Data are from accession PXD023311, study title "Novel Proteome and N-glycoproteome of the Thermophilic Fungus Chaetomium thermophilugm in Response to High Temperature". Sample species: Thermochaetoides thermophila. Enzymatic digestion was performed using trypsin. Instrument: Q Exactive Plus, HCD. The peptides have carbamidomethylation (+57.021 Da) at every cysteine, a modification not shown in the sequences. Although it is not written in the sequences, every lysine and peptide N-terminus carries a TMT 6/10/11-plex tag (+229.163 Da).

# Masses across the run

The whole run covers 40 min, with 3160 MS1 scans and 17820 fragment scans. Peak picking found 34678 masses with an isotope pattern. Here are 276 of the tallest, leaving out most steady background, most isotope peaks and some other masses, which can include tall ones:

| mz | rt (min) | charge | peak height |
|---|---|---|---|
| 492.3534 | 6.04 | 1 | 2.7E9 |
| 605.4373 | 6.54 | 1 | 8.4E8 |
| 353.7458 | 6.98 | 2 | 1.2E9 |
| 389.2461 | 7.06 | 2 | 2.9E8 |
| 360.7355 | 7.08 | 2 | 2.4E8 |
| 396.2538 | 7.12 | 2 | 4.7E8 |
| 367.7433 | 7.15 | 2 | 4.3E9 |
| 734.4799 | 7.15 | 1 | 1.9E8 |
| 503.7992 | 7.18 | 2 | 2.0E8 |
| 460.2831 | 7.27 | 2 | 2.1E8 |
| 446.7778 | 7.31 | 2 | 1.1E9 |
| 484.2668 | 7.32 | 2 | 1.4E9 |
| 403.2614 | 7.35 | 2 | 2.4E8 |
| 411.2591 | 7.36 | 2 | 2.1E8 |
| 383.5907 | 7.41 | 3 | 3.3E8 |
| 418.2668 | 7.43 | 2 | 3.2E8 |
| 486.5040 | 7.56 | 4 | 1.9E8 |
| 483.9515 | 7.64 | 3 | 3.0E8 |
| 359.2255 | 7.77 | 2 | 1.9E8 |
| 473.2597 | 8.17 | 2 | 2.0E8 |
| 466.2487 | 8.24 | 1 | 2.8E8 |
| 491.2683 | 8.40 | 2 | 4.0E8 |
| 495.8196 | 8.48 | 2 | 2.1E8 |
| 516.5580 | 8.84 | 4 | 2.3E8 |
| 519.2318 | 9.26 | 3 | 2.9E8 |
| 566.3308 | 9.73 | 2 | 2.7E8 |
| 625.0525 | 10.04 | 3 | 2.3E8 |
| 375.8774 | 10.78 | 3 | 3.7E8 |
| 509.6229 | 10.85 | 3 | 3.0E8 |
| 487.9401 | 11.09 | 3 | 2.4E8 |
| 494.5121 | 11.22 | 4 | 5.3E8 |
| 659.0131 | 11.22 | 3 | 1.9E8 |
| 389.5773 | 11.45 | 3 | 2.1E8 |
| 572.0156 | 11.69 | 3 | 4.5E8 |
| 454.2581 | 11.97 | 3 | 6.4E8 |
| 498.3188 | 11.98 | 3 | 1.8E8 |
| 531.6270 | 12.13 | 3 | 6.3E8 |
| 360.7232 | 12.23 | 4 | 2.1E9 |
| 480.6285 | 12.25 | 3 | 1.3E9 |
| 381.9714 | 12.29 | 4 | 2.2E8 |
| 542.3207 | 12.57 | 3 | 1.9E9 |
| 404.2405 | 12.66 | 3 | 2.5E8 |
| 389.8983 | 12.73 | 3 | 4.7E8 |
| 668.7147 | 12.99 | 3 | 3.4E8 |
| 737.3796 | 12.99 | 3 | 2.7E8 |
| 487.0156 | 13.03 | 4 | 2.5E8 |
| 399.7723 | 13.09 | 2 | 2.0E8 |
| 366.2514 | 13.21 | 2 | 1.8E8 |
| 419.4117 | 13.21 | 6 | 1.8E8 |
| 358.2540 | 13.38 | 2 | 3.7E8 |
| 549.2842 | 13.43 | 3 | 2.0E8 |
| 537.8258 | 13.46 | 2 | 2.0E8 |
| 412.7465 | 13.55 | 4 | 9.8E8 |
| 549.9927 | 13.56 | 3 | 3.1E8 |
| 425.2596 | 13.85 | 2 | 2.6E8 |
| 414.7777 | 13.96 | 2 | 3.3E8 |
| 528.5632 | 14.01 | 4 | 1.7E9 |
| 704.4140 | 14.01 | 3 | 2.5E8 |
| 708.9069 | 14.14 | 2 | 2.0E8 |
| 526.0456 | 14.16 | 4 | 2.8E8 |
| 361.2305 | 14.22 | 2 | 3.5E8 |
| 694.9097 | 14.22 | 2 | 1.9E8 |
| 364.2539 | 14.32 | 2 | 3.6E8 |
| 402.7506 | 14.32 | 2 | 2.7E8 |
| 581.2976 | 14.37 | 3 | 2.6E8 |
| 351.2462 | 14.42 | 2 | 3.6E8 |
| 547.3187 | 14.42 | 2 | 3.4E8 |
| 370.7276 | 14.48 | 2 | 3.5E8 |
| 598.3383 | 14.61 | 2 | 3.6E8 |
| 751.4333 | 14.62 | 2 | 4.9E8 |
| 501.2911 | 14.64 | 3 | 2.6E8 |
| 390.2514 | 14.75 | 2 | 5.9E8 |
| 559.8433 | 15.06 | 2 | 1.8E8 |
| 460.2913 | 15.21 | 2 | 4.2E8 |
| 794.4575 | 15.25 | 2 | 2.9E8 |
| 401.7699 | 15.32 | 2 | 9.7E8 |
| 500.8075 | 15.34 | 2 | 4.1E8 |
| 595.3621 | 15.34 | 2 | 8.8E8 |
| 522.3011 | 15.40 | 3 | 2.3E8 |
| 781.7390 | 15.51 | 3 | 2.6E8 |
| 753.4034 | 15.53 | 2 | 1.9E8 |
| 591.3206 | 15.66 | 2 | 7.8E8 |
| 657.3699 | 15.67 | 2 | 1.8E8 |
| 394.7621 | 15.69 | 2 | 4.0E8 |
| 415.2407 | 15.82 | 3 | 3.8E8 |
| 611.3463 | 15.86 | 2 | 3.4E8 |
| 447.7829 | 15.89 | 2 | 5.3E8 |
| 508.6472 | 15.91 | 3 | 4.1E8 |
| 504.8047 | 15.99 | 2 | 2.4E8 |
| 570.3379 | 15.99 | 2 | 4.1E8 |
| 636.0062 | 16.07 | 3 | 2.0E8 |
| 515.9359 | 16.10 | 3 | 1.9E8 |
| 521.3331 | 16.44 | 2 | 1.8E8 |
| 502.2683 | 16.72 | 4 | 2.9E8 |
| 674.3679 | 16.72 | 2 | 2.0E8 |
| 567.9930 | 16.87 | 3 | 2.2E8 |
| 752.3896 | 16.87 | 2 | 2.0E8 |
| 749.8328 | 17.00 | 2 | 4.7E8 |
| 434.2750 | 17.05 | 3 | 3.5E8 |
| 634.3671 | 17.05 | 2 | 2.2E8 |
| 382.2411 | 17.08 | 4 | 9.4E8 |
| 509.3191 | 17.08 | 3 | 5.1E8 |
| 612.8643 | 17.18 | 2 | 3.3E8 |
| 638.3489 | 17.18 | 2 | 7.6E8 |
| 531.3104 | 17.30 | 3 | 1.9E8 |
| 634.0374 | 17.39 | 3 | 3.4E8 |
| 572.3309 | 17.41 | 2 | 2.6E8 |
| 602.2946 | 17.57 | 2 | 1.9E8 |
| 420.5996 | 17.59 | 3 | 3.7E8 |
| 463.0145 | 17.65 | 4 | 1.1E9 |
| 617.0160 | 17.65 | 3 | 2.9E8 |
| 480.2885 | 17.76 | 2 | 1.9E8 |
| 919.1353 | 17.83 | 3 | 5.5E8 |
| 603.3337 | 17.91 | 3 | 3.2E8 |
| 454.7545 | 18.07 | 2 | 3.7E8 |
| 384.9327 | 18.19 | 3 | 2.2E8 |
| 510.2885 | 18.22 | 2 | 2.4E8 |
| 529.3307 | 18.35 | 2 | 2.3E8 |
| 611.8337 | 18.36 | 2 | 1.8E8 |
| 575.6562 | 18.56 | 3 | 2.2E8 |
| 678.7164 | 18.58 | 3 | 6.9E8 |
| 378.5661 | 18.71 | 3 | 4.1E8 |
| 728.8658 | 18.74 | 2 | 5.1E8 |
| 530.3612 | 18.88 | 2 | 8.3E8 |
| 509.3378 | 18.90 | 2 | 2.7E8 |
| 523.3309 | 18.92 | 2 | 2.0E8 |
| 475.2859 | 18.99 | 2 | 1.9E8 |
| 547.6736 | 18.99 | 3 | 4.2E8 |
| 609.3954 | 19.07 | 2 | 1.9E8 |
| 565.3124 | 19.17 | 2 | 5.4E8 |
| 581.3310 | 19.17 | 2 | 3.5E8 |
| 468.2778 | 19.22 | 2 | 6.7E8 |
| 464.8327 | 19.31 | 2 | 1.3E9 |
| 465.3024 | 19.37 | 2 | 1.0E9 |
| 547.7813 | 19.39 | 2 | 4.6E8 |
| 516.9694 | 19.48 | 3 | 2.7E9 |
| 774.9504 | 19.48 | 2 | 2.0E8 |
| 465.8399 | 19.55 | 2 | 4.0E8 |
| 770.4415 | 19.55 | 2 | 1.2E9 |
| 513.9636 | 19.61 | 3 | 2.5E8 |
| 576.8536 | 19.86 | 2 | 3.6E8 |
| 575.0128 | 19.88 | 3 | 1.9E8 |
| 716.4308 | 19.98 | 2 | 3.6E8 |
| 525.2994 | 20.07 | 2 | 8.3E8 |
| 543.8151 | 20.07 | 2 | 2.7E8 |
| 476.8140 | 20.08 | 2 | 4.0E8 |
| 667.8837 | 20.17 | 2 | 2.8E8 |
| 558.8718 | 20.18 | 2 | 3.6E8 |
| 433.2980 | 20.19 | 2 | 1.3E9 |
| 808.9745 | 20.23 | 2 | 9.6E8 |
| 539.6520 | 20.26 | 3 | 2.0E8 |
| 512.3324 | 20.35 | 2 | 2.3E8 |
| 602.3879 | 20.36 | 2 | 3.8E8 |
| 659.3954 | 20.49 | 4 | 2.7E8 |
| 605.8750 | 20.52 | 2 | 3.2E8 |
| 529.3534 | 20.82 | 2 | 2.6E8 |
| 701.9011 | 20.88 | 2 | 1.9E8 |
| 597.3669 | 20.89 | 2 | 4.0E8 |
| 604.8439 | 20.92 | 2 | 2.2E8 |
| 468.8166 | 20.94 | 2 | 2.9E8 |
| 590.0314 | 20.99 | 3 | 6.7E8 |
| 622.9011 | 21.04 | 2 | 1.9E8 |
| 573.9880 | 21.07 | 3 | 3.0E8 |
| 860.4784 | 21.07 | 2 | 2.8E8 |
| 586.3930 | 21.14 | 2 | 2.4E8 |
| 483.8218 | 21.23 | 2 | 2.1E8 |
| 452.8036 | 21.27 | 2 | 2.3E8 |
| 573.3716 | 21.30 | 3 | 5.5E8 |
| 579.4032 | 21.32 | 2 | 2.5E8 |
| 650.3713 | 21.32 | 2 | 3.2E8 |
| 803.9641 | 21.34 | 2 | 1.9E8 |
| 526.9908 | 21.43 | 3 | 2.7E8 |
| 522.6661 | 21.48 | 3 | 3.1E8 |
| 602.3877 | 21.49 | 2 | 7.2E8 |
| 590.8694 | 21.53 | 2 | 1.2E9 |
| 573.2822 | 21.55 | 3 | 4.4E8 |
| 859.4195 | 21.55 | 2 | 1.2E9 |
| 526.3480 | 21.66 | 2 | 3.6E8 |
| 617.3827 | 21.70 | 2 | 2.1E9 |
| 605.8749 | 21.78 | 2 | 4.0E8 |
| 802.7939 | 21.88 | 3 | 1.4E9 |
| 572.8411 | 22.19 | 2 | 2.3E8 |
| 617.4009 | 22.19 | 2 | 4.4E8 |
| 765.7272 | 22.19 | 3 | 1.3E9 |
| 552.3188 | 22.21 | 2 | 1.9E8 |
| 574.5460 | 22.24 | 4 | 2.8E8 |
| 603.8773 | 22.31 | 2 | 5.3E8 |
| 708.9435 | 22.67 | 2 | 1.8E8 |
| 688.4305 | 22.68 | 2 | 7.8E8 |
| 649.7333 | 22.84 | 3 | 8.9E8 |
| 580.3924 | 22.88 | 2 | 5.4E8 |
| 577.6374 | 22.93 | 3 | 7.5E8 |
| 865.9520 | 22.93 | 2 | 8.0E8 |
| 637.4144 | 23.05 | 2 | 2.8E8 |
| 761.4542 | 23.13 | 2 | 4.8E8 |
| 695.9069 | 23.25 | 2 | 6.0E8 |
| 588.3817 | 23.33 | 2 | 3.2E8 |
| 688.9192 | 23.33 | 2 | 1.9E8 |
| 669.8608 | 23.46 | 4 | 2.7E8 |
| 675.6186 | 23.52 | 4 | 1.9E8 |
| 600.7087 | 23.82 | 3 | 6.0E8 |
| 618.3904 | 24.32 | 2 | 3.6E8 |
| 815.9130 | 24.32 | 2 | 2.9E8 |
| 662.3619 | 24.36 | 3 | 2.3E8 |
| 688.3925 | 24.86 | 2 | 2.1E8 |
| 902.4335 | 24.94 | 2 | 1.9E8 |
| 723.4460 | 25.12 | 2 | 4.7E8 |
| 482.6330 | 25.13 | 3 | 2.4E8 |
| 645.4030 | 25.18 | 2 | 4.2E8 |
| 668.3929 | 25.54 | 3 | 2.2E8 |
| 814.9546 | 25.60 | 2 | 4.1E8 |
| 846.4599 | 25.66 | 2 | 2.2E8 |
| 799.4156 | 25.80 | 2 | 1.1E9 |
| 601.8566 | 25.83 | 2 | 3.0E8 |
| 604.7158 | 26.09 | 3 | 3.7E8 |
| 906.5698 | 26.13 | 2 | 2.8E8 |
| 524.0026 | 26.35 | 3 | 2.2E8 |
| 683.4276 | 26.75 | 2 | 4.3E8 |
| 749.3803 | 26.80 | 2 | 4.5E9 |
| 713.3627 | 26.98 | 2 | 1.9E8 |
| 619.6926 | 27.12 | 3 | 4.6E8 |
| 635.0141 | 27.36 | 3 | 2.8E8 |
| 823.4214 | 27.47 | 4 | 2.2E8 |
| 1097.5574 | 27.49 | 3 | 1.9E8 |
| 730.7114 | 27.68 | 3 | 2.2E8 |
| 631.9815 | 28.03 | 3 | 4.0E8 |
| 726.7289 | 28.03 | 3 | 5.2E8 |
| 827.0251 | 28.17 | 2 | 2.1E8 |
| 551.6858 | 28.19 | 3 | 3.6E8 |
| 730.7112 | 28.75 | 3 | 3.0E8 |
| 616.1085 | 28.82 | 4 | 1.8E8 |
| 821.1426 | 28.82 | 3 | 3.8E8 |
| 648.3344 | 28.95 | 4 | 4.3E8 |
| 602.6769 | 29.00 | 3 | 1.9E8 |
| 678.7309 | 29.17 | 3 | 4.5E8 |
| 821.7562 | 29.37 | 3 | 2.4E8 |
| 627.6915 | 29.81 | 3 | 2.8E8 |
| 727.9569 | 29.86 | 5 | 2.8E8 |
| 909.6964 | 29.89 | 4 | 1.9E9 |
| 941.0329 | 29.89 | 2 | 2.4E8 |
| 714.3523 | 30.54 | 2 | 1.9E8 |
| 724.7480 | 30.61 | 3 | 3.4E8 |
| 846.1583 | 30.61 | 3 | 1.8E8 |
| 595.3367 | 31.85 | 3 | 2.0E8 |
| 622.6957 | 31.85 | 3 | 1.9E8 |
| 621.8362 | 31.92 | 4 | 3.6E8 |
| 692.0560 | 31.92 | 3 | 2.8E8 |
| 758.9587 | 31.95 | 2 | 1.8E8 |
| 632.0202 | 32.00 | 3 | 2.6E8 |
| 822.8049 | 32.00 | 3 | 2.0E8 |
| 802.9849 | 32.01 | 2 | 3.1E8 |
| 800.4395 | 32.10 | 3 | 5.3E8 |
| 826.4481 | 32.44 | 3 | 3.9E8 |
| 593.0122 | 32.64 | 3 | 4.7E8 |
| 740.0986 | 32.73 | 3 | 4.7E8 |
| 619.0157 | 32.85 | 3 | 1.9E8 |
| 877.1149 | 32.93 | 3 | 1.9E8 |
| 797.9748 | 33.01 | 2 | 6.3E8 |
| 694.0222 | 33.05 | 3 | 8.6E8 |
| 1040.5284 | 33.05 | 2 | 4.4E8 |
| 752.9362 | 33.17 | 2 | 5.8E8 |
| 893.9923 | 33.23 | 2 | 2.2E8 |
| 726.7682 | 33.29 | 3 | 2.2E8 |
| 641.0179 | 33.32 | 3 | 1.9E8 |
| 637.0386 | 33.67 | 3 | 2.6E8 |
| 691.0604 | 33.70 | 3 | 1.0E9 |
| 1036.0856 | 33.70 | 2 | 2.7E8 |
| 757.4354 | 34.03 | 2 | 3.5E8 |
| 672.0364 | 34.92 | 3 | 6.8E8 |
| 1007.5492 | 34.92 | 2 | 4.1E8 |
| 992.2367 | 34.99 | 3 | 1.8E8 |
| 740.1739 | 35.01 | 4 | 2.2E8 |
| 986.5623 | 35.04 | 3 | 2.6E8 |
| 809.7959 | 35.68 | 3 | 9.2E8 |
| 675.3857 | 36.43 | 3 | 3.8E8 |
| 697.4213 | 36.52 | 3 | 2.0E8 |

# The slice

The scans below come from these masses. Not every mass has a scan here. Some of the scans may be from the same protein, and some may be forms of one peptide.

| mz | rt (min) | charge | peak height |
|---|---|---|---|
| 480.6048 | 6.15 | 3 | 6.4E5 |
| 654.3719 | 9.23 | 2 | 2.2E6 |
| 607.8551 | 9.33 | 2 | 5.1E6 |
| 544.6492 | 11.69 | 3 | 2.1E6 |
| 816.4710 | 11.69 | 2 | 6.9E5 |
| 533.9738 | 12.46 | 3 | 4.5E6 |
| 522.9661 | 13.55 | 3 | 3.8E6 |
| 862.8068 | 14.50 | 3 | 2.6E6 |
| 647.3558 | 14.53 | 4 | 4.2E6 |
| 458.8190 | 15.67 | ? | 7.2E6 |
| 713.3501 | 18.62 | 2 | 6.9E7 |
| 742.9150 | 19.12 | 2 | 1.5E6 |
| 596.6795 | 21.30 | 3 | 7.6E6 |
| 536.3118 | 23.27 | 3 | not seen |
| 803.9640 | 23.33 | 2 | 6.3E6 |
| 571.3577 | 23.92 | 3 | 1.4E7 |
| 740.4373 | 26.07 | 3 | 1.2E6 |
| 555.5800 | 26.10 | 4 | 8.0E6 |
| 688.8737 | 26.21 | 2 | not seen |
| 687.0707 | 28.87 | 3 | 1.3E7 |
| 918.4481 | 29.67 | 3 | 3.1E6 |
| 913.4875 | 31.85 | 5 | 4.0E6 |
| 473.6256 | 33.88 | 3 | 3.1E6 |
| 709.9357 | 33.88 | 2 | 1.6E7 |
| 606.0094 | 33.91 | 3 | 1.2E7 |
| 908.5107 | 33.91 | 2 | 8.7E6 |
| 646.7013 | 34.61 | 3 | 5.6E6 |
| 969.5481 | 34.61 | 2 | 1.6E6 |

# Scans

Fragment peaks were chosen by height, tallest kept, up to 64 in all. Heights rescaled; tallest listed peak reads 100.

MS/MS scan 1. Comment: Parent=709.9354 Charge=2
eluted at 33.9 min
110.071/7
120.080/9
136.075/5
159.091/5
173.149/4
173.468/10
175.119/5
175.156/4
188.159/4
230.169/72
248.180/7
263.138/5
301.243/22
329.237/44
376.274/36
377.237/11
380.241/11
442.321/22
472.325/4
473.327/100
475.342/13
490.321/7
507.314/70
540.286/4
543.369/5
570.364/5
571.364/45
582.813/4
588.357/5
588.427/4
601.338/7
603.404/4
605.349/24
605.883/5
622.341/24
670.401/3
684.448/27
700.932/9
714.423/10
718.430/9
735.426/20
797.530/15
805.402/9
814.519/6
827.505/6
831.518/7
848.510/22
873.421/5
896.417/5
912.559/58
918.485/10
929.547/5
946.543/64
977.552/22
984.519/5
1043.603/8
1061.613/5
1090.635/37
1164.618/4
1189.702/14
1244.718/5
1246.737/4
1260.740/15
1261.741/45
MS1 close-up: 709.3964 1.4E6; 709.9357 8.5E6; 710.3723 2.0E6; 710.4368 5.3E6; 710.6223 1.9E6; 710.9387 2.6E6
Peaks accounted for: tag ion 230.169, a1 301.243, b1 329.237, y1 376.274, b2 442.321, y2 507.314, a3 543.369, b3 571.364, y3 622.341, b4 684.448, parent-H2O^2 700.932, y4 735.426, b5 797.530, y5 848.510, b6 912.559, y6 977.552, b7 1043.603, y7 1090.635
Candidate sequences:
  VLELLDMK	99%
From: uridine/cytidine kinase (CTHT_0039360, G0S493, Chaetomium thermophilum)

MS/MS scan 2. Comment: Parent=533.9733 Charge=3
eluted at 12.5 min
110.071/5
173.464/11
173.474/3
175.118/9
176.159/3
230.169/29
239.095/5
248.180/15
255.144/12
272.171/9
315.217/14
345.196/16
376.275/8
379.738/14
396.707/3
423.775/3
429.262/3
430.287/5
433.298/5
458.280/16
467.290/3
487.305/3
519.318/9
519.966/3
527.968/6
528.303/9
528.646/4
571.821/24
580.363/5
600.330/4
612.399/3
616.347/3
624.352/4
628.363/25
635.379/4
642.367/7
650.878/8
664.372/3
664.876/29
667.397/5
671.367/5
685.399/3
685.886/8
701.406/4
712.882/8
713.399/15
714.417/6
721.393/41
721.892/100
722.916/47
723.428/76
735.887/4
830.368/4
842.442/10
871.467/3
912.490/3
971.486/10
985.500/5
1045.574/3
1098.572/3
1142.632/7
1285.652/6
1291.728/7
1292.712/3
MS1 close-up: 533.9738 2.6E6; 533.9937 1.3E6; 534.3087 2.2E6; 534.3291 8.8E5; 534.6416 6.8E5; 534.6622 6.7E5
Peaks accounted for: y1 175.118, tag ion 230.169, y2-NH3 255.144, y2 272.171, y3^2 315.217, b1 345.196, y4^2 379.738, a2 430.287, b2 458.280, parent-H2O^3 527.968, parent-NH3^3 528.303, y8^2 571.821, y3-NH3 612.399, internal EEK 616.347, b4-H2O 624.352, y9^2 628.363, b4 642.367, b8^2 664.876, b5 713.399, b6 842.442, internal PSAEEK 871.467, b7 971.486, y7 1045.574, y8 1142.632
Candidate sequences:
  DLPSAEEKPR	99%
From: Uncharacterized protein (CTHT_0029880, G0S8H3, Chaetomium thermophilum)

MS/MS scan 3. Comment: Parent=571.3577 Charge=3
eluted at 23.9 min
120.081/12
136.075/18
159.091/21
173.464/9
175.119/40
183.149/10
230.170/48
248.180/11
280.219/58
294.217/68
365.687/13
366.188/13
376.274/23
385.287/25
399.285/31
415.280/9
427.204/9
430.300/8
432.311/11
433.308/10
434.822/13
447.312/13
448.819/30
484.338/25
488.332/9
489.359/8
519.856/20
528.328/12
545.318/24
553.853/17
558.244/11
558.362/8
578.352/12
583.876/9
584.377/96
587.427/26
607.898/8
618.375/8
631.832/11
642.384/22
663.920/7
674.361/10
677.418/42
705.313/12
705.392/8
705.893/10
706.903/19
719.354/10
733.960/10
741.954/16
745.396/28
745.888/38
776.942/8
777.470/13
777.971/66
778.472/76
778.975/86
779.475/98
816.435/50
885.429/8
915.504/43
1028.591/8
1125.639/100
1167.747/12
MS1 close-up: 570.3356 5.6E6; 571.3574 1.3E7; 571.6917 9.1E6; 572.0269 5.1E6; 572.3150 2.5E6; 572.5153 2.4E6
Peaks accounted for: imm(W) 159.091, y1 175.119, tag ion 230.170, b1^2 294.217, b3^2 399.285, b4^2 448.819, b5^2 484.338, b6^2 519.856, y4 545.318, b7^2 584.377, b1 587.427, y5 674.361, b8^2 677.418, b9^2 733.960, y6 745.396, y7 816.435, y8 915.504, y9 1028.591, y10 1125.639, b7 1167.747
Candidate sequences:
  KPIVAAEWIAR	99%
From: Nucleoporin NUP37 (NUP37, G0S2X1, Chaetomium thermophilum)

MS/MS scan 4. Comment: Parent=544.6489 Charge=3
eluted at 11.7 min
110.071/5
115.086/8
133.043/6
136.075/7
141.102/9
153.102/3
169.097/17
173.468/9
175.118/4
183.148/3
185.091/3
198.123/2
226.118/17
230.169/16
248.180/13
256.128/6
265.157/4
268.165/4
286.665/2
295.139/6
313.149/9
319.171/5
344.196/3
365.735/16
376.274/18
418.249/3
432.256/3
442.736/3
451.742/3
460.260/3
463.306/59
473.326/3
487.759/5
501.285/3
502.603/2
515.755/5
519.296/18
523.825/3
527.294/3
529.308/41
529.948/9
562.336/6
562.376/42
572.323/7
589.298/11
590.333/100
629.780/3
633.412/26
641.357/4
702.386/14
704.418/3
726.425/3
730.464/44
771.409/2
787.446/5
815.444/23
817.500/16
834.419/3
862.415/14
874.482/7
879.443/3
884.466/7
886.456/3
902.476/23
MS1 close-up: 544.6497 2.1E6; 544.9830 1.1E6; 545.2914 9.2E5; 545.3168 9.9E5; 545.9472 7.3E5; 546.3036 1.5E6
Peaks accounted for: internal AP-CO 141.102, internal AP 169.097, internal SP 185.091, internal PQ-CO 198.123, internal PQ 226.118, tag ion 230.169, internal SPA 256.128, internal PAV 268.165, internal PQS-H2O 295.139, internal PQS 313.149, y5^2 365.735, y1 376.274, b2 418.249, y2 463.306, b3-H2O 501.285, b3 519.296, a4 562.336, y3 562.376, b4-H2O 572.323, b4 590.333, y4 633.412, y5 730.464, a6 787.446, b6 815.444, y6 817.500, a7 874.482, b7-H2O 884.466, b7 902.476
Candidate sequences:
  STTAPQSPAVSK	99%
From: DUF803 domain-containing protein (CTHT_0012840, G0S199, Chaetomium thermophilum)

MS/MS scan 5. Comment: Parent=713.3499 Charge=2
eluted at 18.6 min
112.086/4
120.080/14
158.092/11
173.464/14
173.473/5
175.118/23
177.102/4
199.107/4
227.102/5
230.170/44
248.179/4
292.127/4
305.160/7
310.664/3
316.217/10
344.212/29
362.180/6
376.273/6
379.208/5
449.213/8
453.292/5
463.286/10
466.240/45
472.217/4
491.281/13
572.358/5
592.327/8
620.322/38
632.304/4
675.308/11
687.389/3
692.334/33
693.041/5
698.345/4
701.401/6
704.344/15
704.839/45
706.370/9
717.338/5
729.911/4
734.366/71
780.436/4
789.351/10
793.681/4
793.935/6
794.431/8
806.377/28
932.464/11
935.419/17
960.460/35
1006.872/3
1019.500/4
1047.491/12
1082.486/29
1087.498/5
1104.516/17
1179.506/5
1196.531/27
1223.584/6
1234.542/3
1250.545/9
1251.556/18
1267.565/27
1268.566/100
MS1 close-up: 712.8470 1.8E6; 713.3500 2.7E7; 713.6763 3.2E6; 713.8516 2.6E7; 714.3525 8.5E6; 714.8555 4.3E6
Peaks accounted for: imm(R-NH3) 112.086, imm(F) 120.080, y1-NH3 158.092, y1 175.118, internal PE-CO 199.107, internal PE 227.102, tag ion 230.170, internal SGF 292.127, y2-NH3 305.160, a1 316.217, b1 344.212, y3-NH3 362.180, y3 379.208, y4-NH3 449.213, a2 463.286, y4 466.240, b2 491.281, a3 592.327, b3 620.322, y6-NH3 675.308, y6 692.334, parent-H2O^2 704.344, parent-NH3^2 704.839, a4 706.370, b4-NH3 717.338, b4 734.366, y7-NH3 789.351, y7 806.377, a6 932.464, y8 935.419, b6 960.460, a7 1019.500, b7 1047.491, y9 1082.486, b8 1104.516
Candidate sequences:
  NFENPESGFR	99%
From: Mitochondrial carrier protein (CTHT_0007260, G0RYM9, Chaetomium thermophilum)

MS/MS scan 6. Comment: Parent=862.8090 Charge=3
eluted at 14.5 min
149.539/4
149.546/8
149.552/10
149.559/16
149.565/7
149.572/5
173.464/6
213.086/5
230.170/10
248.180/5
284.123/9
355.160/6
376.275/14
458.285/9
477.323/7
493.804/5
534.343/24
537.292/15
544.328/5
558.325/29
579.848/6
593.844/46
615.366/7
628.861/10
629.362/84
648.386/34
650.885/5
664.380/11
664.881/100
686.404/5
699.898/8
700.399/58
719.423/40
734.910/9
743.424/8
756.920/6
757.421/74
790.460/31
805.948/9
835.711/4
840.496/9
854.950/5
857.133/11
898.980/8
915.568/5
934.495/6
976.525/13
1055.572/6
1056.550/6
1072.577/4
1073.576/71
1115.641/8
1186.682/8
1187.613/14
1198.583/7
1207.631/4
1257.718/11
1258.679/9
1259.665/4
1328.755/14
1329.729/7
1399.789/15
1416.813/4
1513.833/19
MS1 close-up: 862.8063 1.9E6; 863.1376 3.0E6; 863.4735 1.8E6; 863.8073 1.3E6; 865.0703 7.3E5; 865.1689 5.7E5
Peaks accounted for: internal PD 213.086, tag ion 230.170, internal PDA 284.123, internal PDAA 355.160, y1 376.275, b4^2 458.285, y2 477.323, b5^2 493.804, y3 534.343, y9^2 537.292, b6^2 558.325, b7^2 593.844, internal KQE 615.366, b8^2 629.362, y4 648.386, b9^2 664.881, internal KQEA 686.404, b10^2 700.399, y5 719.423, b11^2 757.421, y6 790.460, b12^2 805.948, b13-NH3^2 854.950, parent-NH3^3 857.133, b14^2 898.980, b4 915.568, b15^2 934.495, y8 976.525, y9-H2O 1055.572, y9-NH3 1056.550, y9 1073.576, b6 1115.641, b7 1186.682, y10 1187.613, b8 1257.718, b9 1328.755, b10 1399.789, b11 1513.833
Candidate sequences:
  AKQEAEAAAANPDAAANGTK	99%
From: Uncharacterized protein (CTHT_0029880, G0S8H3, Chaetomium thermophilum)

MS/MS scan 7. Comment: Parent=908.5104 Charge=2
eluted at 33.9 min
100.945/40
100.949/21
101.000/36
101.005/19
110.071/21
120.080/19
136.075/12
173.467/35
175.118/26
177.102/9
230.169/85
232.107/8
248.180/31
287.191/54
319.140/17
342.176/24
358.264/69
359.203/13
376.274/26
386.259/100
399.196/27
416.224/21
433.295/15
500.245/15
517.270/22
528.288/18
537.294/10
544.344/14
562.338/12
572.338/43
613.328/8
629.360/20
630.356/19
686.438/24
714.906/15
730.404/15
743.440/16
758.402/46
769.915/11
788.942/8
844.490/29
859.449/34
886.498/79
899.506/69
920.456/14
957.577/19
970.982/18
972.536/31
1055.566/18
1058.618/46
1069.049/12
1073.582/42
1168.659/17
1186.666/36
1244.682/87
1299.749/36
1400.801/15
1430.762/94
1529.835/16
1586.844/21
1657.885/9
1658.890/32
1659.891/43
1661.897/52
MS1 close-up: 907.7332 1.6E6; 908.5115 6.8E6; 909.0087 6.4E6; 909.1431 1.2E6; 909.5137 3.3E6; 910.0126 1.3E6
Peaks accounted for: y1 175.118, tag ion 230.169, b1 287.191, y3-NH3 342.176, a2 358.264, y3 359.203, b2 386.259, y4-NH3 399.196, y4 416.224, y5-NH3 500.245, y5 517.270, a3 544.344, b3 572.338, y6-NH3 613.328, b4 629.360, y6 630.356, a5 730.404, y7 743.440, b5 758.402, y8 844.490, b6 859.449, parent-H2O^2 899.506, y9 957.577, b7 972.536, b8-H2O 1055.566, y10 1058.618, b8 1073.582, b9-H2O 1168.659, b9 1186.666, y12 1244.682, b10 1299.749, b11 1400.801, y13 1430.762, y14 1529.835
Candidate sequences:
  GVWGETLTLLTGPSR	99%
From: Nucleoporin NUP37 (NUP37, G0S2X1, Chaetomium thermophilum)

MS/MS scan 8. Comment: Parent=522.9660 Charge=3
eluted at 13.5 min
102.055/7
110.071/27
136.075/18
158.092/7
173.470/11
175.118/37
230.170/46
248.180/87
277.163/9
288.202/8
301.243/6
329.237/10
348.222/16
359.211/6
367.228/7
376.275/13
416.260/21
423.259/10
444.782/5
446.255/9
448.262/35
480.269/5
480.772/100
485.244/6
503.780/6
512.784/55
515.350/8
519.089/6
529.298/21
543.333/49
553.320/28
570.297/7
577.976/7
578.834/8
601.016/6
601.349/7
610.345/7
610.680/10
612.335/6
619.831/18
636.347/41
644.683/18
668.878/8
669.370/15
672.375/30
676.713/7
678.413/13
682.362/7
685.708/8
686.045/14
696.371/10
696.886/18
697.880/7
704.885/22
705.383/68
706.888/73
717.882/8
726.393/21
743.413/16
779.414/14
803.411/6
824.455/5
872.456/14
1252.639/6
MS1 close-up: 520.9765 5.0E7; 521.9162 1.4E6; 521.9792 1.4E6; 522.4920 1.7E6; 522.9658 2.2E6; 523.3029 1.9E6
Peaks accounted for: imm(E) 102.055, imm(Y) 136.075, y1-NH3 158.092, y1 175.118, tag ion 230.170, a1 301.243, b1 329.237, y3^2 348.222, y5^2 448.262, y6-H2O^2 503.780, y6^2 512.784, y2-NH3 515.350, b3 543.333, y7^2 570.297, y8^2 619.831, b4 672.375, y3-NH3 678.413, b8^2 696.886, b5 743.413, b6 872.456
Candidate sequences:
  VVDEAEYKR	99%
From: histone acetyltransferase (CTHT_0050310, G0SCV1, Chaetomium thermophilum)

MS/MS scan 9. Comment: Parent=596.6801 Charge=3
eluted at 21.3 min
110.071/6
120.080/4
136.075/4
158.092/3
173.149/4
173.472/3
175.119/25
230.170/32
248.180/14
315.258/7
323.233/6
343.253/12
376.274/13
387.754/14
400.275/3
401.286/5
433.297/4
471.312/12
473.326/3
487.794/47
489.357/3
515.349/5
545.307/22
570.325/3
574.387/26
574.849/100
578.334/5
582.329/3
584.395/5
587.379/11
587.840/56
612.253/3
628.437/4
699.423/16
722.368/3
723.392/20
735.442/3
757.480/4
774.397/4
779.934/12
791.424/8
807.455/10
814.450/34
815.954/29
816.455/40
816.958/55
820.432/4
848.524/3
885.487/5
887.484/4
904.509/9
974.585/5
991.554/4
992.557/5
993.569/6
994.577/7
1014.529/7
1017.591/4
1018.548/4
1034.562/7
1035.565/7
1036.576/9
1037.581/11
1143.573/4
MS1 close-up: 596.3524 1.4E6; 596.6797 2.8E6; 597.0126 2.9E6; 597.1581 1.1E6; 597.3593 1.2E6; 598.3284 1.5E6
Peaks accounted for: y1-NH3 158.092, y1 175.119, tag ion 230.170, a1 315.258, y3^2 323.233, b1 343.253, y4^2 387.754, b2 400.275, b3 471.312, y6^2 487.794, y2-NH3 515.349, y7^2 545.307, b4 584.395, y3-NH3 628.437, b5 699.423, y11^2 723.392, y4-NH3 757.480, b11^2 807.455, b6 814.450, b7 885.487, y6 974.585, b8 1014.529, b9 1143.573
Candidate sequences:
  LGAIDDAEELKR	99%
From: non-specific serine/threonine protein kinase (CTHT_0054760, G0SBT9, Chaetomium thermophilum)

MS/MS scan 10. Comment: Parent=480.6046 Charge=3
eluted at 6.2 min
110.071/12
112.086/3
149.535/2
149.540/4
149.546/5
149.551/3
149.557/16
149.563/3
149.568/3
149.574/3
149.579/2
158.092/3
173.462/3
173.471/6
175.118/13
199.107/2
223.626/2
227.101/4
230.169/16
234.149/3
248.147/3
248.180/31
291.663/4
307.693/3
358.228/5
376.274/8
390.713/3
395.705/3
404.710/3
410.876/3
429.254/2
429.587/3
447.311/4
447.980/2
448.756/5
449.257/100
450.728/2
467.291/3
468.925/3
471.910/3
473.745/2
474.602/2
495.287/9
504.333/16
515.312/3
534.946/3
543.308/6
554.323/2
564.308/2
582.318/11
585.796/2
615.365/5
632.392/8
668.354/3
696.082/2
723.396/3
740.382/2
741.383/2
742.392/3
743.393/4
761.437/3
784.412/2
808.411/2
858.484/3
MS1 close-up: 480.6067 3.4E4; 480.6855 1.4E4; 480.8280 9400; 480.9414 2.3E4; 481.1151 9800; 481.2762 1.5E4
Peaks accounted for: imm(H) 110.071, tag ion 230.169, b2^2 248.147, b3^2 291.663, b1 358.228, y1 376.274, b5-H2O^2 395.705, b5^2 404.710, y2 447.311, a2 467.291, parent-H2O^3 474.602, b2 495.287, y3 504.333, a3 554.323, b3-H2O 564.308, b3 582.318, y4-NH3 615.365, y4 632.392, y5 761.437, b5 808.411, y6 858.484
Candidate sequences:
  QHSPEQGAK	99%
From: Cytochrome c oxidase-like protein (CTHT_0014210, G0S1N2, Chaetomium thermophilum)

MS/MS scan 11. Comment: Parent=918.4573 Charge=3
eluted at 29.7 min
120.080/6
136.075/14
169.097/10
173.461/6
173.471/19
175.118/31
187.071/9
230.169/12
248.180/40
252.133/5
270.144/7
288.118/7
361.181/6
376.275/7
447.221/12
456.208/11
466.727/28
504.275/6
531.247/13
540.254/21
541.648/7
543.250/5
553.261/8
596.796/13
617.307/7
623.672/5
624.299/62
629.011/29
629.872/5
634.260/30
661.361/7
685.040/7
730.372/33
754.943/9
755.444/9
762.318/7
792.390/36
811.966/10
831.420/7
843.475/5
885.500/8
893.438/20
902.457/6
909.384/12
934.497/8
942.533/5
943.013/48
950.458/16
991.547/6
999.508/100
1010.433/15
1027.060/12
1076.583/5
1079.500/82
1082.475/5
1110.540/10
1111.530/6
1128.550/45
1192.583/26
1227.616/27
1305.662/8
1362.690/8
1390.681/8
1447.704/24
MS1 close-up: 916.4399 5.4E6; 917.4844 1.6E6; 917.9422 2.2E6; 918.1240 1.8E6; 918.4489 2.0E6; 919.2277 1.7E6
Peaks accounted for: imm(Y) 136.075, internal AP 169.097, y1 175.118, internal GE 187.071, tag ion 230.169, internal PAT-H2O 252.133, internal PAT 270.144, internal TGE 288.118, internal PATGE 456.208, y4 504.275, b2 553.261, b3 624.299, y6 730.372, b5 792.390, y7 831.420, b6 893.438, y8 902.457, b7 950.458, y9 999.508, b8 1079.500, y10-H2O 1110.540, y10-NH3 1111.530, y10 1128.550, b9 1192.583, y11 1227.616, b10 1305.662, b11 1362.690, y12 1390.681, y13 1447.704
Candidate sequences:
  CYAPATGELLGYVEPATPETIDR selected as M+1	99%
From: aldehyde dehydrogenase (NAD(+)) (CTHT_0012800, G0S195, Chaetomium thermophilum)

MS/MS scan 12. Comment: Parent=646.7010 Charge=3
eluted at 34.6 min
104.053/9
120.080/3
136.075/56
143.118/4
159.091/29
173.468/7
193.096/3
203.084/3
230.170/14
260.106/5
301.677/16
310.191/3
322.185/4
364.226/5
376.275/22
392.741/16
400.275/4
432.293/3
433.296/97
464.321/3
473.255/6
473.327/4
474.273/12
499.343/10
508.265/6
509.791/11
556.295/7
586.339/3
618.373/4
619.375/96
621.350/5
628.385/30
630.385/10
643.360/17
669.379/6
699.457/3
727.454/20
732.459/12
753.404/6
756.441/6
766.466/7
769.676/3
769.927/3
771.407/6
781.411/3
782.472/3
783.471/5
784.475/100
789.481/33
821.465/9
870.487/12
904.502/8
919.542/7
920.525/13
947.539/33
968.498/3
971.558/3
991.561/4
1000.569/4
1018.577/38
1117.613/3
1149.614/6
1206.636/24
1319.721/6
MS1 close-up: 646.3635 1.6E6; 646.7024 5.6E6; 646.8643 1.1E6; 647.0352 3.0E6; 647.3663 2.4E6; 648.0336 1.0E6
Peaks accounted for: imm(M) 104.053, imm(Y) 136.075, imm(W) 159.091, internal AM 203.084, tag ion 230.170, internal AMG 260.106, y3-NH3^2 301.677, y3^2 310.191, y1 376.275, b2 400.275, y2 433.296, b3 499.343, y3 619.375, b4 628.385, a5 699.457, b5 727.454, y4 732.459, b6-H2O 766.466, b6 784.475, y5 789.481, a7 919.542, y6 920.525, b7 947.539, y7 991.561, b8-H2O 1000.569, b8 1018.577, b9 1149.614, b10 1206.636, b11 1319.721
Candidate sequences:
  GIVEVGYAMGLWGK	99%
From: aldehyde dehydrogenase (NAD(+)) (CTHT_0012800, G0S195, Chaetomium thermophilum)

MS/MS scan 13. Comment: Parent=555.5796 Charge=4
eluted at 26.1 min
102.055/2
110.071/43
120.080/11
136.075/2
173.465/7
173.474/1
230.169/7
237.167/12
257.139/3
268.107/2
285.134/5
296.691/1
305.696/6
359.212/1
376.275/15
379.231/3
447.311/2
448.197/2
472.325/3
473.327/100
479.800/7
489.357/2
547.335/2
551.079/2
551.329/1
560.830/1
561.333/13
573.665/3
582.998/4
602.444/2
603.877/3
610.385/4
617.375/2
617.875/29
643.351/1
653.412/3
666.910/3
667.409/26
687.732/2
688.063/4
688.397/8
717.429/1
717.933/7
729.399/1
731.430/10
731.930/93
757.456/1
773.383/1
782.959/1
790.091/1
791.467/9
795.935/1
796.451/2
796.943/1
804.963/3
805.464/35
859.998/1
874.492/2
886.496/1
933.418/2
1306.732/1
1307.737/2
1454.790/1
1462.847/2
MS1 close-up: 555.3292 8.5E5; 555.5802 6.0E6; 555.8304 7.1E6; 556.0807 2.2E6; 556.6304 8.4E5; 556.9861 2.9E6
Peaks accounted for: imm(E) 102.055, imm(H) 110.071, imm(F) 120.080, imm(Y) 136.075, tag ion 230.169, y2^2 237.167, internal FH-CO 257.139, internal FH 285.134, y3^2 305.696, b1 359.212, y1 376.275, y4^2 379.231, y2 473.327, b4^2 479.800, parent-H2O^4 551.079, parent-NH3^4 551.329, b5^2 561.333, b10^3 582.998, y3 610.385, b6^2 617.875, b7^2 667.409, b8^2 731.930, y4 757.456, b9-H2O^2 796.451, b9-NH3^2 796.943, b9^2 805.464, y5 886.496, b8 1462.847
Candidate sequences:
  ELKEYLVEFHPK	99%
From: Cytochrome c oxidase-like protein (CTHT_0014210, G0S1N2, Chaetomium thermophilum)

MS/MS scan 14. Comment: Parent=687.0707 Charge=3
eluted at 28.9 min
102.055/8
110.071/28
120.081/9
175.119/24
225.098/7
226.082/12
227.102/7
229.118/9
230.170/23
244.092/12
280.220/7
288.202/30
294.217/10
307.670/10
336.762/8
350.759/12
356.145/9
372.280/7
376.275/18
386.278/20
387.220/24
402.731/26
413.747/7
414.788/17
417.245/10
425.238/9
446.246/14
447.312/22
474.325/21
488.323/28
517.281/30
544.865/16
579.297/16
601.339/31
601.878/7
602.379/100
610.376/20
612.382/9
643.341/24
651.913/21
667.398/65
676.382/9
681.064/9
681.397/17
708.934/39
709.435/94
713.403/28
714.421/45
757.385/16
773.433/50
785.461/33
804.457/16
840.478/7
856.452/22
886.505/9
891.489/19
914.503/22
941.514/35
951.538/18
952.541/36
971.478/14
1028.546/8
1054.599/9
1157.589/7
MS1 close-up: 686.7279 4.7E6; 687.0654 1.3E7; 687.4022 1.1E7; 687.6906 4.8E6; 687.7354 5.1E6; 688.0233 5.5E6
Peaks accounted for: imm(E) 102.055, imm(F) 120.081, y1 175.119, tag ion 230.170, y2 288.202, b1^2 294.217, b2^2 350.759, internal PEE 356.145, b3^2 386.278, b4^2 414.788, y3 417.245, b5^2 488.323, b6^2 544.865, b7^2 602.379, y5 643.341, b8^2 651.913, parent-H2O^3 681.064, parent-NH3^3 681.397, b9^2 708.934, y6 757.385, y7 856.452, b12^2 886.505, y8 971.478
Candidate sequences:
  KLAGFLDVNPEELR	99%
From: Eukaryotic translation initiation factor 3 subunit L (CTHT_0026930, G0S6U7, Chaetomium thermophilum)
Probably co-isolated: DTAPVIDLLSHGYAK (3+), giving y1 376.275, b2 446.246, y2 447.312, b3 517.281, y3 610.376, y4 667.398, b5 713.403, y5 804.457, y6 891.489, b7 941.514, b8 1054.599

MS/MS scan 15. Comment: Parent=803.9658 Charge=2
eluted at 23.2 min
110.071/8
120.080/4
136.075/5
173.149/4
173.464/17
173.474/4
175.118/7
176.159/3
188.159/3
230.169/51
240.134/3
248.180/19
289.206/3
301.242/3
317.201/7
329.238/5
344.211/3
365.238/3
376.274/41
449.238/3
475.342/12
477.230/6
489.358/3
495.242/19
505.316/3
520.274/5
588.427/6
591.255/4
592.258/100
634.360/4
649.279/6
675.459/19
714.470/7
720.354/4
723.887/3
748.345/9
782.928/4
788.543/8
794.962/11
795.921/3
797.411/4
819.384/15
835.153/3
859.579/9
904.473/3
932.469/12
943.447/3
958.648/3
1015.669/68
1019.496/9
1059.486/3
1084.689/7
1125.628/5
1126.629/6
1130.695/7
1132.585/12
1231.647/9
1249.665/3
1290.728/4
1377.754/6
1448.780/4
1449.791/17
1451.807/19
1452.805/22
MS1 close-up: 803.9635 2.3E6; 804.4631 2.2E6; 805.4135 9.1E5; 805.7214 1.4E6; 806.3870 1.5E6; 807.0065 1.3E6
Peaks accounted for: tag ion 230.169, a1 289.206, b1 317.201, y1 376.274, a2 449.238, y2 475.342, b2 477.230, y3 588.427, b3 592.258, b4 649.279, y4 675.459, a5 720.354, b5 748.345, y5 788.543, parent-H2O^2 794.962, b6 819.384, y6 859.579, a7 904.473, b7 932.469, y7 958.648, y8 1015.669, b8 1019.496, y9 1130.695, b9 1132.585, b10 1231.647, y10 1290.728
Candidate sequences:
  SCN[+0.9840]GVAISLVK	99%
From: Nucleoporin NUP37 (NUP37, G0S2X1, Chaetomium thermophilum)

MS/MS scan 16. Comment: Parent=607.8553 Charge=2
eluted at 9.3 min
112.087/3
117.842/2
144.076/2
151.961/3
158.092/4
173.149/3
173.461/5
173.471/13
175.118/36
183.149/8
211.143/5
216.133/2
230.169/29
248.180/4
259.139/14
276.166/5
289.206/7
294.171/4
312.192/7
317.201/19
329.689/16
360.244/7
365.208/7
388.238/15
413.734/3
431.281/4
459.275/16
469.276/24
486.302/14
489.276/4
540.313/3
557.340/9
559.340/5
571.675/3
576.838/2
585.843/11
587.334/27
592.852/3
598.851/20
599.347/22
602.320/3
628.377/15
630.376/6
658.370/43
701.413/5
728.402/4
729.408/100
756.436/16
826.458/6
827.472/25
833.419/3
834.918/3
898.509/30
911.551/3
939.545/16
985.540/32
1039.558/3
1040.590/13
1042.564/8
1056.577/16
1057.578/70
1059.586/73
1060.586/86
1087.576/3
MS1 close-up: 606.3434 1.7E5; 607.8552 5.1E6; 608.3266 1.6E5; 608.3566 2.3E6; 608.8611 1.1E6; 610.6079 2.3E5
Peaks accounted for: imm(R-NH3) 112.087, y1-NH3 158.092, y1 175.118, internal PI-CO 183.149, internal PI 211.143, tag ion 230.169, y2-NH3 259.139, y2 276.166, a1 289.206, internal PIT 312.192, b1 317.201, a2 360.244, b2 388.238, a3 431.281, b3 459.275, y4-NH3 469.276, y4 486.302, y5-NH3 540.313, y5 557.340, a4 559.340, b4 587.334, parent-H2O^2 598.851, parent-NH3^2 599.347, y6 628.377, a5 630.376, b5 658.370, a6 701.413, b6 729.408, y7 756.436, b7 826.458, y8 827.472, y9 898.509, a8 911.551, b8 939.545, b9 1040.590
Candidate sequences:
  SAAQAAPITR	99%
From: Nucleoporin NUP37 (NUP37, G0S2X1, Chaetomium thermophilum)

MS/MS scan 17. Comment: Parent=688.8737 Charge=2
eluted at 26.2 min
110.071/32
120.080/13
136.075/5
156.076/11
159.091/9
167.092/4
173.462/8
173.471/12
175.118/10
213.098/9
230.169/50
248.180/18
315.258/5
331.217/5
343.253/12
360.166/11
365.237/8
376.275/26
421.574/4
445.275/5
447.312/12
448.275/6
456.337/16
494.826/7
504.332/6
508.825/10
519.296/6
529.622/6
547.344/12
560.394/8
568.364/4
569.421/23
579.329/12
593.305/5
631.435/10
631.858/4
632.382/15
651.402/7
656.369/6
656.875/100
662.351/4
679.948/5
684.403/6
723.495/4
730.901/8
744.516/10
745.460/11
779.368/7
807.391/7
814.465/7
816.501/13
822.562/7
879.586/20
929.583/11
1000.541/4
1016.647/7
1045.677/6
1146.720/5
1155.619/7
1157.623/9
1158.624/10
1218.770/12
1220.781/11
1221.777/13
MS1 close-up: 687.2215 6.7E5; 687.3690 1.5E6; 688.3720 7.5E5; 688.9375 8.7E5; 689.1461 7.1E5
Peaks accounted for: imm(F) 120.080, imm(Y) 136.075, imm(W) 159.091, tag ion 230.169, y1 376.275, y2 447.312, y3 504.332, y4 651.402, parent-CH4SO^2 656.875, b3-CH4SO 662.351, y5 814.465, y6 1000.541
Candidate sequences:
  M[+15.9949]WYFGAK	90%
From: P-type Ca(2+) transporter (CTHT_0056630, G0SCB5, Chaetomium thermophilum)

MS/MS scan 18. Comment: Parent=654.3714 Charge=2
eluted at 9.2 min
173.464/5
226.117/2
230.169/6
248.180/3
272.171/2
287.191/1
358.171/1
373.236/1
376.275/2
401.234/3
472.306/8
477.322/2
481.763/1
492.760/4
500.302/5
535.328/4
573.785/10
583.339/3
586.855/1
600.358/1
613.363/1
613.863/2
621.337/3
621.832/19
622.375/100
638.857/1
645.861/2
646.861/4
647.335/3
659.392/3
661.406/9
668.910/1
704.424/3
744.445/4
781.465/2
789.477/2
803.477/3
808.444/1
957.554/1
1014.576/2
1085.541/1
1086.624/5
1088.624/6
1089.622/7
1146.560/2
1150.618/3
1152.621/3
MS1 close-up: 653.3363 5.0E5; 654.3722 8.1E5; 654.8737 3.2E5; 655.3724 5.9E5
Peaks accounted for: tag ion 230.169, b1 287.191, a2 373.236, y1 376.275, b2 401.234, a3 472.306, y2 477.322, b3 500.302, b4-CH4SO 583.339, parent-CH4SO^2 622.375, parent-NH3^2 645.861, b4 647.335, y4 661.406, y5-CH4SO 744.445, y5 808.444, y7-CH4SO 957.554
Candidate sequences:
  GNVM[+15.9949]PSTK	90%
From: Uncharacterized protein (CTHT_0029880, G0S8H3, Chaetomium thermophilum)

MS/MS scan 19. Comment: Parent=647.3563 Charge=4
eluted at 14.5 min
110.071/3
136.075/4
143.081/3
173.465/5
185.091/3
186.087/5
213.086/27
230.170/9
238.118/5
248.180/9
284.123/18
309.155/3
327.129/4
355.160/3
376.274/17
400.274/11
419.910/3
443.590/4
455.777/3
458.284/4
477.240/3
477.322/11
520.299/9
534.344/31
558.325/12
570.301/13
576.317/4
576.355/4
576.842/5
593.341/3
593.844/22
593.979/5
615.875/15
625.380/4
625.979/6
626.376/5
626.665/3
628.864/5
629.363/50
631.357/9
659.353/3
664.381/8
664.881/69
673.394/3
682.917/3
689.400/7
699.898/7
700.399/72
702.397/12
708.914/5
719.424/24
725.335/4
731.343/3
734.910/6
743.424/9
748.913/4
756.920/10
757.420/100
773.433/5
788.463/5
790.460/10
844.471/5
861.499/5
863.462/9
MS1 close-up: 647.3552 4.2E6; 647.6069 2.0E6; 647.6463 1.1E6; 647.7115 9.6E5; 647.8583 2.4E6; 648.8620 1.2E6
Same neutral mass as scan 6, in a different charge state and at about the same time. Shared peaks include scan 6's b9^2, b10^2, b11^2, y1, y2, y3, y5 and y6.
Peaks accounted for: internal AA 143.081, internal PD-CO 185.091, internal AN 186.087, internal PD 213.086, tag ion 230.170, internal PDA 284.123, internal NPD 327.129, internal PDAA 355.160, y1 376.274, b4^2 458.284, y2 477.322, y3 534.344, b6^2 558.325, b7^2 593.844, b8^2 629.363, y4-NH3 631.357, b9^2 664.881, b10^2 700.399, y5-NH3 702.397, y5 719.424, b11-NH3^2 748.913, b11^2 757.420, y6-NH3 773.433, y6 790.460, y7-NH3 844.471, y7 861.499, b13^2 863.462
Candidate sequences:
  AKQEAEAAAANPDAAANGTK	99%
From: Uncharacterized protein (CTHT_0029880, G0S8H3, Chaetomium thermophilum)

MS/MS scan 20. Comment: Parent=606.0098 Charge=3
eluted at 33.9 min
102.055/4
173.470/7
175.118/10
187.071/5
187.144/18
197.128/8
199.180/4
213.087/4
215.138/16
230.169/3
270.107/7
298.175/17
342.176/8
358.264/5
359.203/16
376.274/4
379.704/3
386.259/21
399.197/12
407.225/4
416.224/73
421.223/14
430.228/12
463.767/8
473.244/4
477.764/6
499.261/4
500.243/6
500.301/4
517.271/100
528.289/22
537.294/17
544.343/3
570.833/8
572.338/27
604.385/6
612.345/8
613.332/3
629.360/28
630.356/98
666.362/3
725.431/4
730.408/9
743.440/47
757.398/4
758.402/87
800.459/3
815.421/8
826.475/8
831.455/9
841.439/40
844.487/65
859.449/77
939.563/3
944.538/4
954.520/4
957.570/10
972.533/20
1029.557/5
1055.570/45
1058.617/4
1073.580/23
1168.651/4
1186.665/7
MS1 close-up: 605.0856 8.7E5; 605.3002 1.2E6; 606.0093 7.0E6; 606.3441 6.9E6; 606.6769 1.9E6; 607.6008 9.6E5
The same neutral mass as scan 7, at another charge and at about the same time. The peaks in common include that scan's y3, y4, y5, y6, y7, y8, y9 and y10.
Peaks accounted for: imm(E) 102.055, y1 175.118, internal GE 187.071, internal TL-CO 187.144, internal TL-H2O 197.128, internal TL 215.138, tag ion 230.169, y3-NH3 342.176, a2 358.264, y3 359.203, b2 386.259, y4-NH3 399.197, y4 416.224, y5-H2O 499.261, y5-NH3 500.243, y5 517.271, a3 544.343, b3 572.338, y6-H2O 612.345, y6-NH3 613.332, b4 629.360, y6 630.356, y7-H2O 725.431, a5 730.408, y7 743.440, b5 758.402, y8-H2O 826.475, a6 831.455, b6-H2O 841.439, y8 844.487, b6 859.449, y9-H2O 939.563, a7 944.538, b7-H2O 954.520, y9 957.570, b7 972.533, b8-H2O 1055.570, y10 1058.617, b8 1073.580, b9-H2O 1168.651, b9 1186.665
Candidate sequences:
  GVWGETLTLLTGPSR	99%
From: Nucleoporin NUP37 (NUP37, G0S2X1, Chaetomium thermophilum)

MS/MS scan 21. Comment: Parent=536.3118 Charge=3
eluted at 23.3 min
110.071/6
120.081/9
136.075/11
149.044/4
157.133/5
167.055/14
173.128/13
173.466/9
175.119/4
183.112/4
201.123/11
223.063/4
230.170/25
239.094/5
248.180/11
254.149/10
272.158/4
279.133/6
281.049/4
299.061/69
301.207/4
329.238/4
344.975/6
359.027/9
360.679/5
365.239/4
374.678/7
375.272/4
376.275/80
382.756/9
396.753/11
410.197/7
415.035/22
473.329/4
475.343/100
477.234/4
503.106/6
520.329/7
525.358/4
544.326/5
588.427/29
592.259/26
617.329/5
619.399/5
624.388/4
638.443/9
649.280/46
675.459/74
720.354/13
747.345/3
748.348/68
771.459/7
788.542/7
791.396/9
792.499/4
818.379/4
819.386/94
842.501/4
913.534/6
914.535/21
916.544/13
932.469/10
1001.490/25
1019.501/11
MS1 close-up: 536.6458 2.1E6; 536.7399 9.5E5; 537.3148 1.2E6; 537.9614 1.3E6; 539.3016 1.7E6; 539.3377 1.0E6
The same neutral mass as scan 15, at another charge and at about the same time. Shared peaks include scan 15's b6, b7, b8, y1, y2, y3, y4 and y5.
Peaks accounted for: internal IS-CO 173.128, internal IS-H2O 183.112, internal IS 201.123, tag ion 230.170, internal AIS-H2O 254.149, internal AIS 272.158, y1 376.275, y2 475.343, b2 477.234, y3 588.427, b3 592.259, b4 649.280, y4 675.459, a5 720.354, b5 748.348, y5 788.542, b6 819.386, b7 932.469, b8-H2O 1001.490, b8 1019.501
Candidate sequences:
  SCN[+0.9840]GVAISLVK	99%
From: Nucleoporin NUP37 (NUP37, G0S2X1, Chaetomium thermophilum)

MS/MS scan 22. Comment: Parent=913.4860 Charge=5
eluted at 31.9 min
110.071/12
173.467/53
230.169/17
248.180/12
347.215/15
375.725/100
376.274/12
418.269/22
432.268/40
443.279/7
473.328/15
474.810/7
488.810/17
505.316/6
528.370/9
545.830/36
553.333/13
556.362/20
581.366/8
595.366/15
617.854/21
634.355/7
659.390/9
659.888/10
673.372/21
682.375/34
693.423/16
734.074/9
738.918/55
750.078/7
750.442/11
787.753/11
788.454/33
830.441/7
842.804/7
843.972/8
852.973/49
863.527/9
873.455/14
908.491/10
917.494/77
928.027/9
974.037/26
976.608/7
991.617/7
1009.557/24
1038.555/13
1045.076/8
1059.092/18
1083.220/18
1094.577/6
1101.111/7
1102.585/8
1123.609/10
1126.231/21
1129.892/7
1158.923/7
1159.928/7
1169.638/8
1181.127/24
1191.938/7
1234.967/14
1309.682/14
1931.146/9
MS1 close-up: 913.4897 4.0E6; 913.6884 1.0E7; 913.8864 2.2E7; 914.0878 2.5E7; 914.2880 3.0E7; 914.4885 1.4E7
Peaks accounted for: imm(H) 110.071, tag ion 230.169, y1 376.274, y2 505.316, b8^2 545.830, y5^2 553.333, y6^2 617.854, y3 634.355, y7-H2O^2 673.372, y7^2 682.375, y8^2 738.918, y9^2 788.454, y10-H2O^2 843.972, y10^2 852.973, y11-H2O^2 908.491, y11^2 917.494, y12^2 974.037, y4 991.617, y13^2 1038.555, y14^2 1102.585
Candidate sequences:
  ARVNIHGILNVESGYYVEDQEIEEVIEENKEEK selected as M+1	90%
  ARVNIHGILN[+0.9840]VESGYYVEDQEIEEVIEENKEEK	5%
The extra dalton could be deamidation or an isotope peak.
From: Uncharacterized protein (CTHT_0029880, G0S8H3, Chaetomium thermophilum)

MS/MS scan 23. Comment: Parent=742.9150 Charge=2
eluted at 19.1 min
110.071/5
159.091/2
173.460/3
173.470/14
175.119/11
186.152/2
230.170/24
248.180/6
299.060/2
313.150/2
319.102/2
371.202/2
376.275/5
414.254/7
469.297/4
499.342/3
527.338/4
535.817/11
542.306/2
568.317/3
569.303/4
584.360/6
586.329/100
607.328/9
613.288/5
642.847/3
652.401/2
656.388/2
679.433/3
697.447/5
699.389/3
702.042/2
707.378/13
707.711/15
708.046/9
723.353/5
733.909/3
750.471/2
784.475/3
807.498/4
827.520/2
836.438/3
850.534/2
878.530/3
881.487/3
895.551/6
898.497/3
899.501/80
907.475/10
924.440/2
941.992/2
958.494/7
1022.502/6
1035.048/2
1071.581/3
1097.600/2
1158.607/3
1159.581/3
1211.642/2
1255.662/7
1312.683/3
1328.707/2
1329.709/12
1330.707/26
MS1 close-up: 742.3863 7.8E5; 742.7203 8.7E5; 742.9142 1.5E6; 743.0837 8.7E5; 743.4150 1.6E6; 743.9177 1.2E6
Peaks accounted for: nothing assigned
Candidate sequences: none found

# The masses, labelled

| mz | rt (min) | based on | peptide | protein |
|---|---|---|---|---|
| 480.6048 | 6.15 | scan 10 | QHSPEQGAK | Cytochrome c oxidase-like protein (G0S1N2) |
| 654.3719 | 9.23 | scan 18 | GNVM[+15.9949]PSTK | Uncharacterized protein (G0S8H3) |
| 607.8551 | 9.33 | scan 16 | SAAQAAPITR | NUP37 |
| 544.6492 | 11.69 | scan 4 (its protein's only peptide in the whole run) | STTAPQSPAVSK | DUF803 domain-containing protein (G0S199) (rests on one peptide) |
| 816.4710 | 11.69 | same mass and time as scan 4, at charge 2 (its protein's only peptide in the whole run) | STTAPQSPAVSK | DUF803 domain-containing protein (G0S199) (rests on one peptide) |
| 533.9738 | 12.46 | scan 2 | DLPSAEEKPR | Uncharacterized protein (G0S8H3) |
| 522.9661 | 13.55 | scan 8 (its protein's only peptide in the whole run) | VVDEAEYKR | histone acetyltransferase (G0SCV1) (rests on one peptide) |
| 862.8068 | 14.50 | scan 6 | AKQEAEAAAANPDAAANGTK | Uncharacterized protein (G0S8H3) |
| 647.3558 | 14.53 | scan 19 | AKQEAEAAAANPDAAANGTK | Uncharacterized protein (G0S8H3) |
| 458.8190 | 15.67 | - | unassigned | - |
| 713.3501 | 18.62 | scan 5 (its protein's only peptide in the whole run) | NFENPESGFR | Mitochondrial carrier protein (G0RYM9) (rests on one peptide) |
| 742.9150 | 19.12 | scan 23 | unassigned | - |
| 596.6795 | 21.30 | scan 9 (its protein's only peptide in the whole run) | LGAIDDAEELKR | non-specific serine/threonine protein kinase (G0SBT9) (rests on one peptide) |
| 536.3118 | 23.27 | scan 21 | SCN[+0.9840]GVAISLVK | NUP37 |
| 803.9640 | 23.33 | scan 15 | SCN[+0.9840]GVAISLVK | NUP37 |
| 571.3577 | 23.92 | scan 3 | KPIVAAEWIAR | NUP37 |
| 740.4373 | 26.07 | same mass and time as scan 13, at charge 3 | ELKEYLVEFHPK | Cytochrome c oxidase-like protein (G0S1N2) |
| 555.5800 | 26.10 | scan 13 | ELKEYLVEFHPK | Cytochrome c oxidase-like protein (G0S1N2) |
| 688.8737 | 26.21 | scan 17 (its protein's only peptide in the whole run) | M[+15.9949]WYFGAK | P-type Ca(2+) transporter (G0SCB5) (rests on one peptide) |
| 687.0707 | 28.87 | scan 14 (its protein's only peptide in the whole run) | KLAGFLDVNPEELR | Eukaryotic translation initiation factor 3 subunit L (G0S6U7) (rests on one peptide) |
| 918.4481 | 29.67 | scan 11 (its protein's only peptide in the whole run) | CYAPATGELLGYVEPATPETIDR selected as M+1 | aldehyde dehydrogenase (NAD(+)) (G0S195) (rests on one peptide) |
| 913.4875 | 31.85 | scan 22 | ARVNIHGILNVESGYYVEDQEIEEVIEENKEEK selected as M+1 | Uncharacterized protein (G0S8H3) |
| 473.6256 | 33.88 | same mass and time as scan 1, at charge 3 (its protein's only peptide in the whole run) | VLELLDMK | uridine/cytidine kinase (G0S493) (rests on one peptide) |
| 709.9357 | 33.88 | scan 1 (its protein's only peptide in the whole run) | VLELLDMK | uridine/cytidine kinase (G0S493) (rests on one peptide) |
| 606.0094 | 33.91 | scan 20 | GVWGETLTLLTGPSR | NUP37 |
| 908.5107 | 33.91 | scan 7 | GVWGETLTLLTGPSR | NUP37 |
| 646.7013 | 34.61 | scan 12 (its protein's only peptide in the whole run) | GIVEVGYAMGLWGK | aldehyde dehydrogenase (NAD(+)) (G0S195) (rests on one peptide) |
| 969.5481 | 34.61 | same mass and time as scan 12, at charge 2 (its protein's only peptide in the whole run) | GIVEVGYAMGLWGK | aldehyde dehydrogenase (NAD(+)) (G0S195) (rests on one peptide) |

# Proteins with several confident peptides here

- Scans 2, 6, 18, 19 and 22: 4 peptides of Uncharacterized protein (CTHT_0029880, G0S8H3, Chaetomium thermophilum). These scans cover residues 186-195, 423-430, 484-516 and 707-726 of its 757 residues.
- Scans 3, 7, 15, 16, 20 and 21: 4 peptides of Nucleoporin NUP37 (NUP37, G0S2X1, Chaetomium thermophilum). These scans cover residues 197-222, 235-244 and 354-364 of its 751 residues.
- Scans 10 and 13: 2 peptides of Cytochrome c oxidase-like protein (CTHT_0014210, G0S1N2, Chaetomium thermophilum). These scans cover residues 193-204 and 262-270 of its 286 residues.
- Scans 11 and 12: 2 peptides of aldehyde dehydrogenase (NAD(+)) (CTHT_0012800, G0S195, Chaetomium thermophilum). These scans cover residues 88-110 and 584-597 of its 608 residues.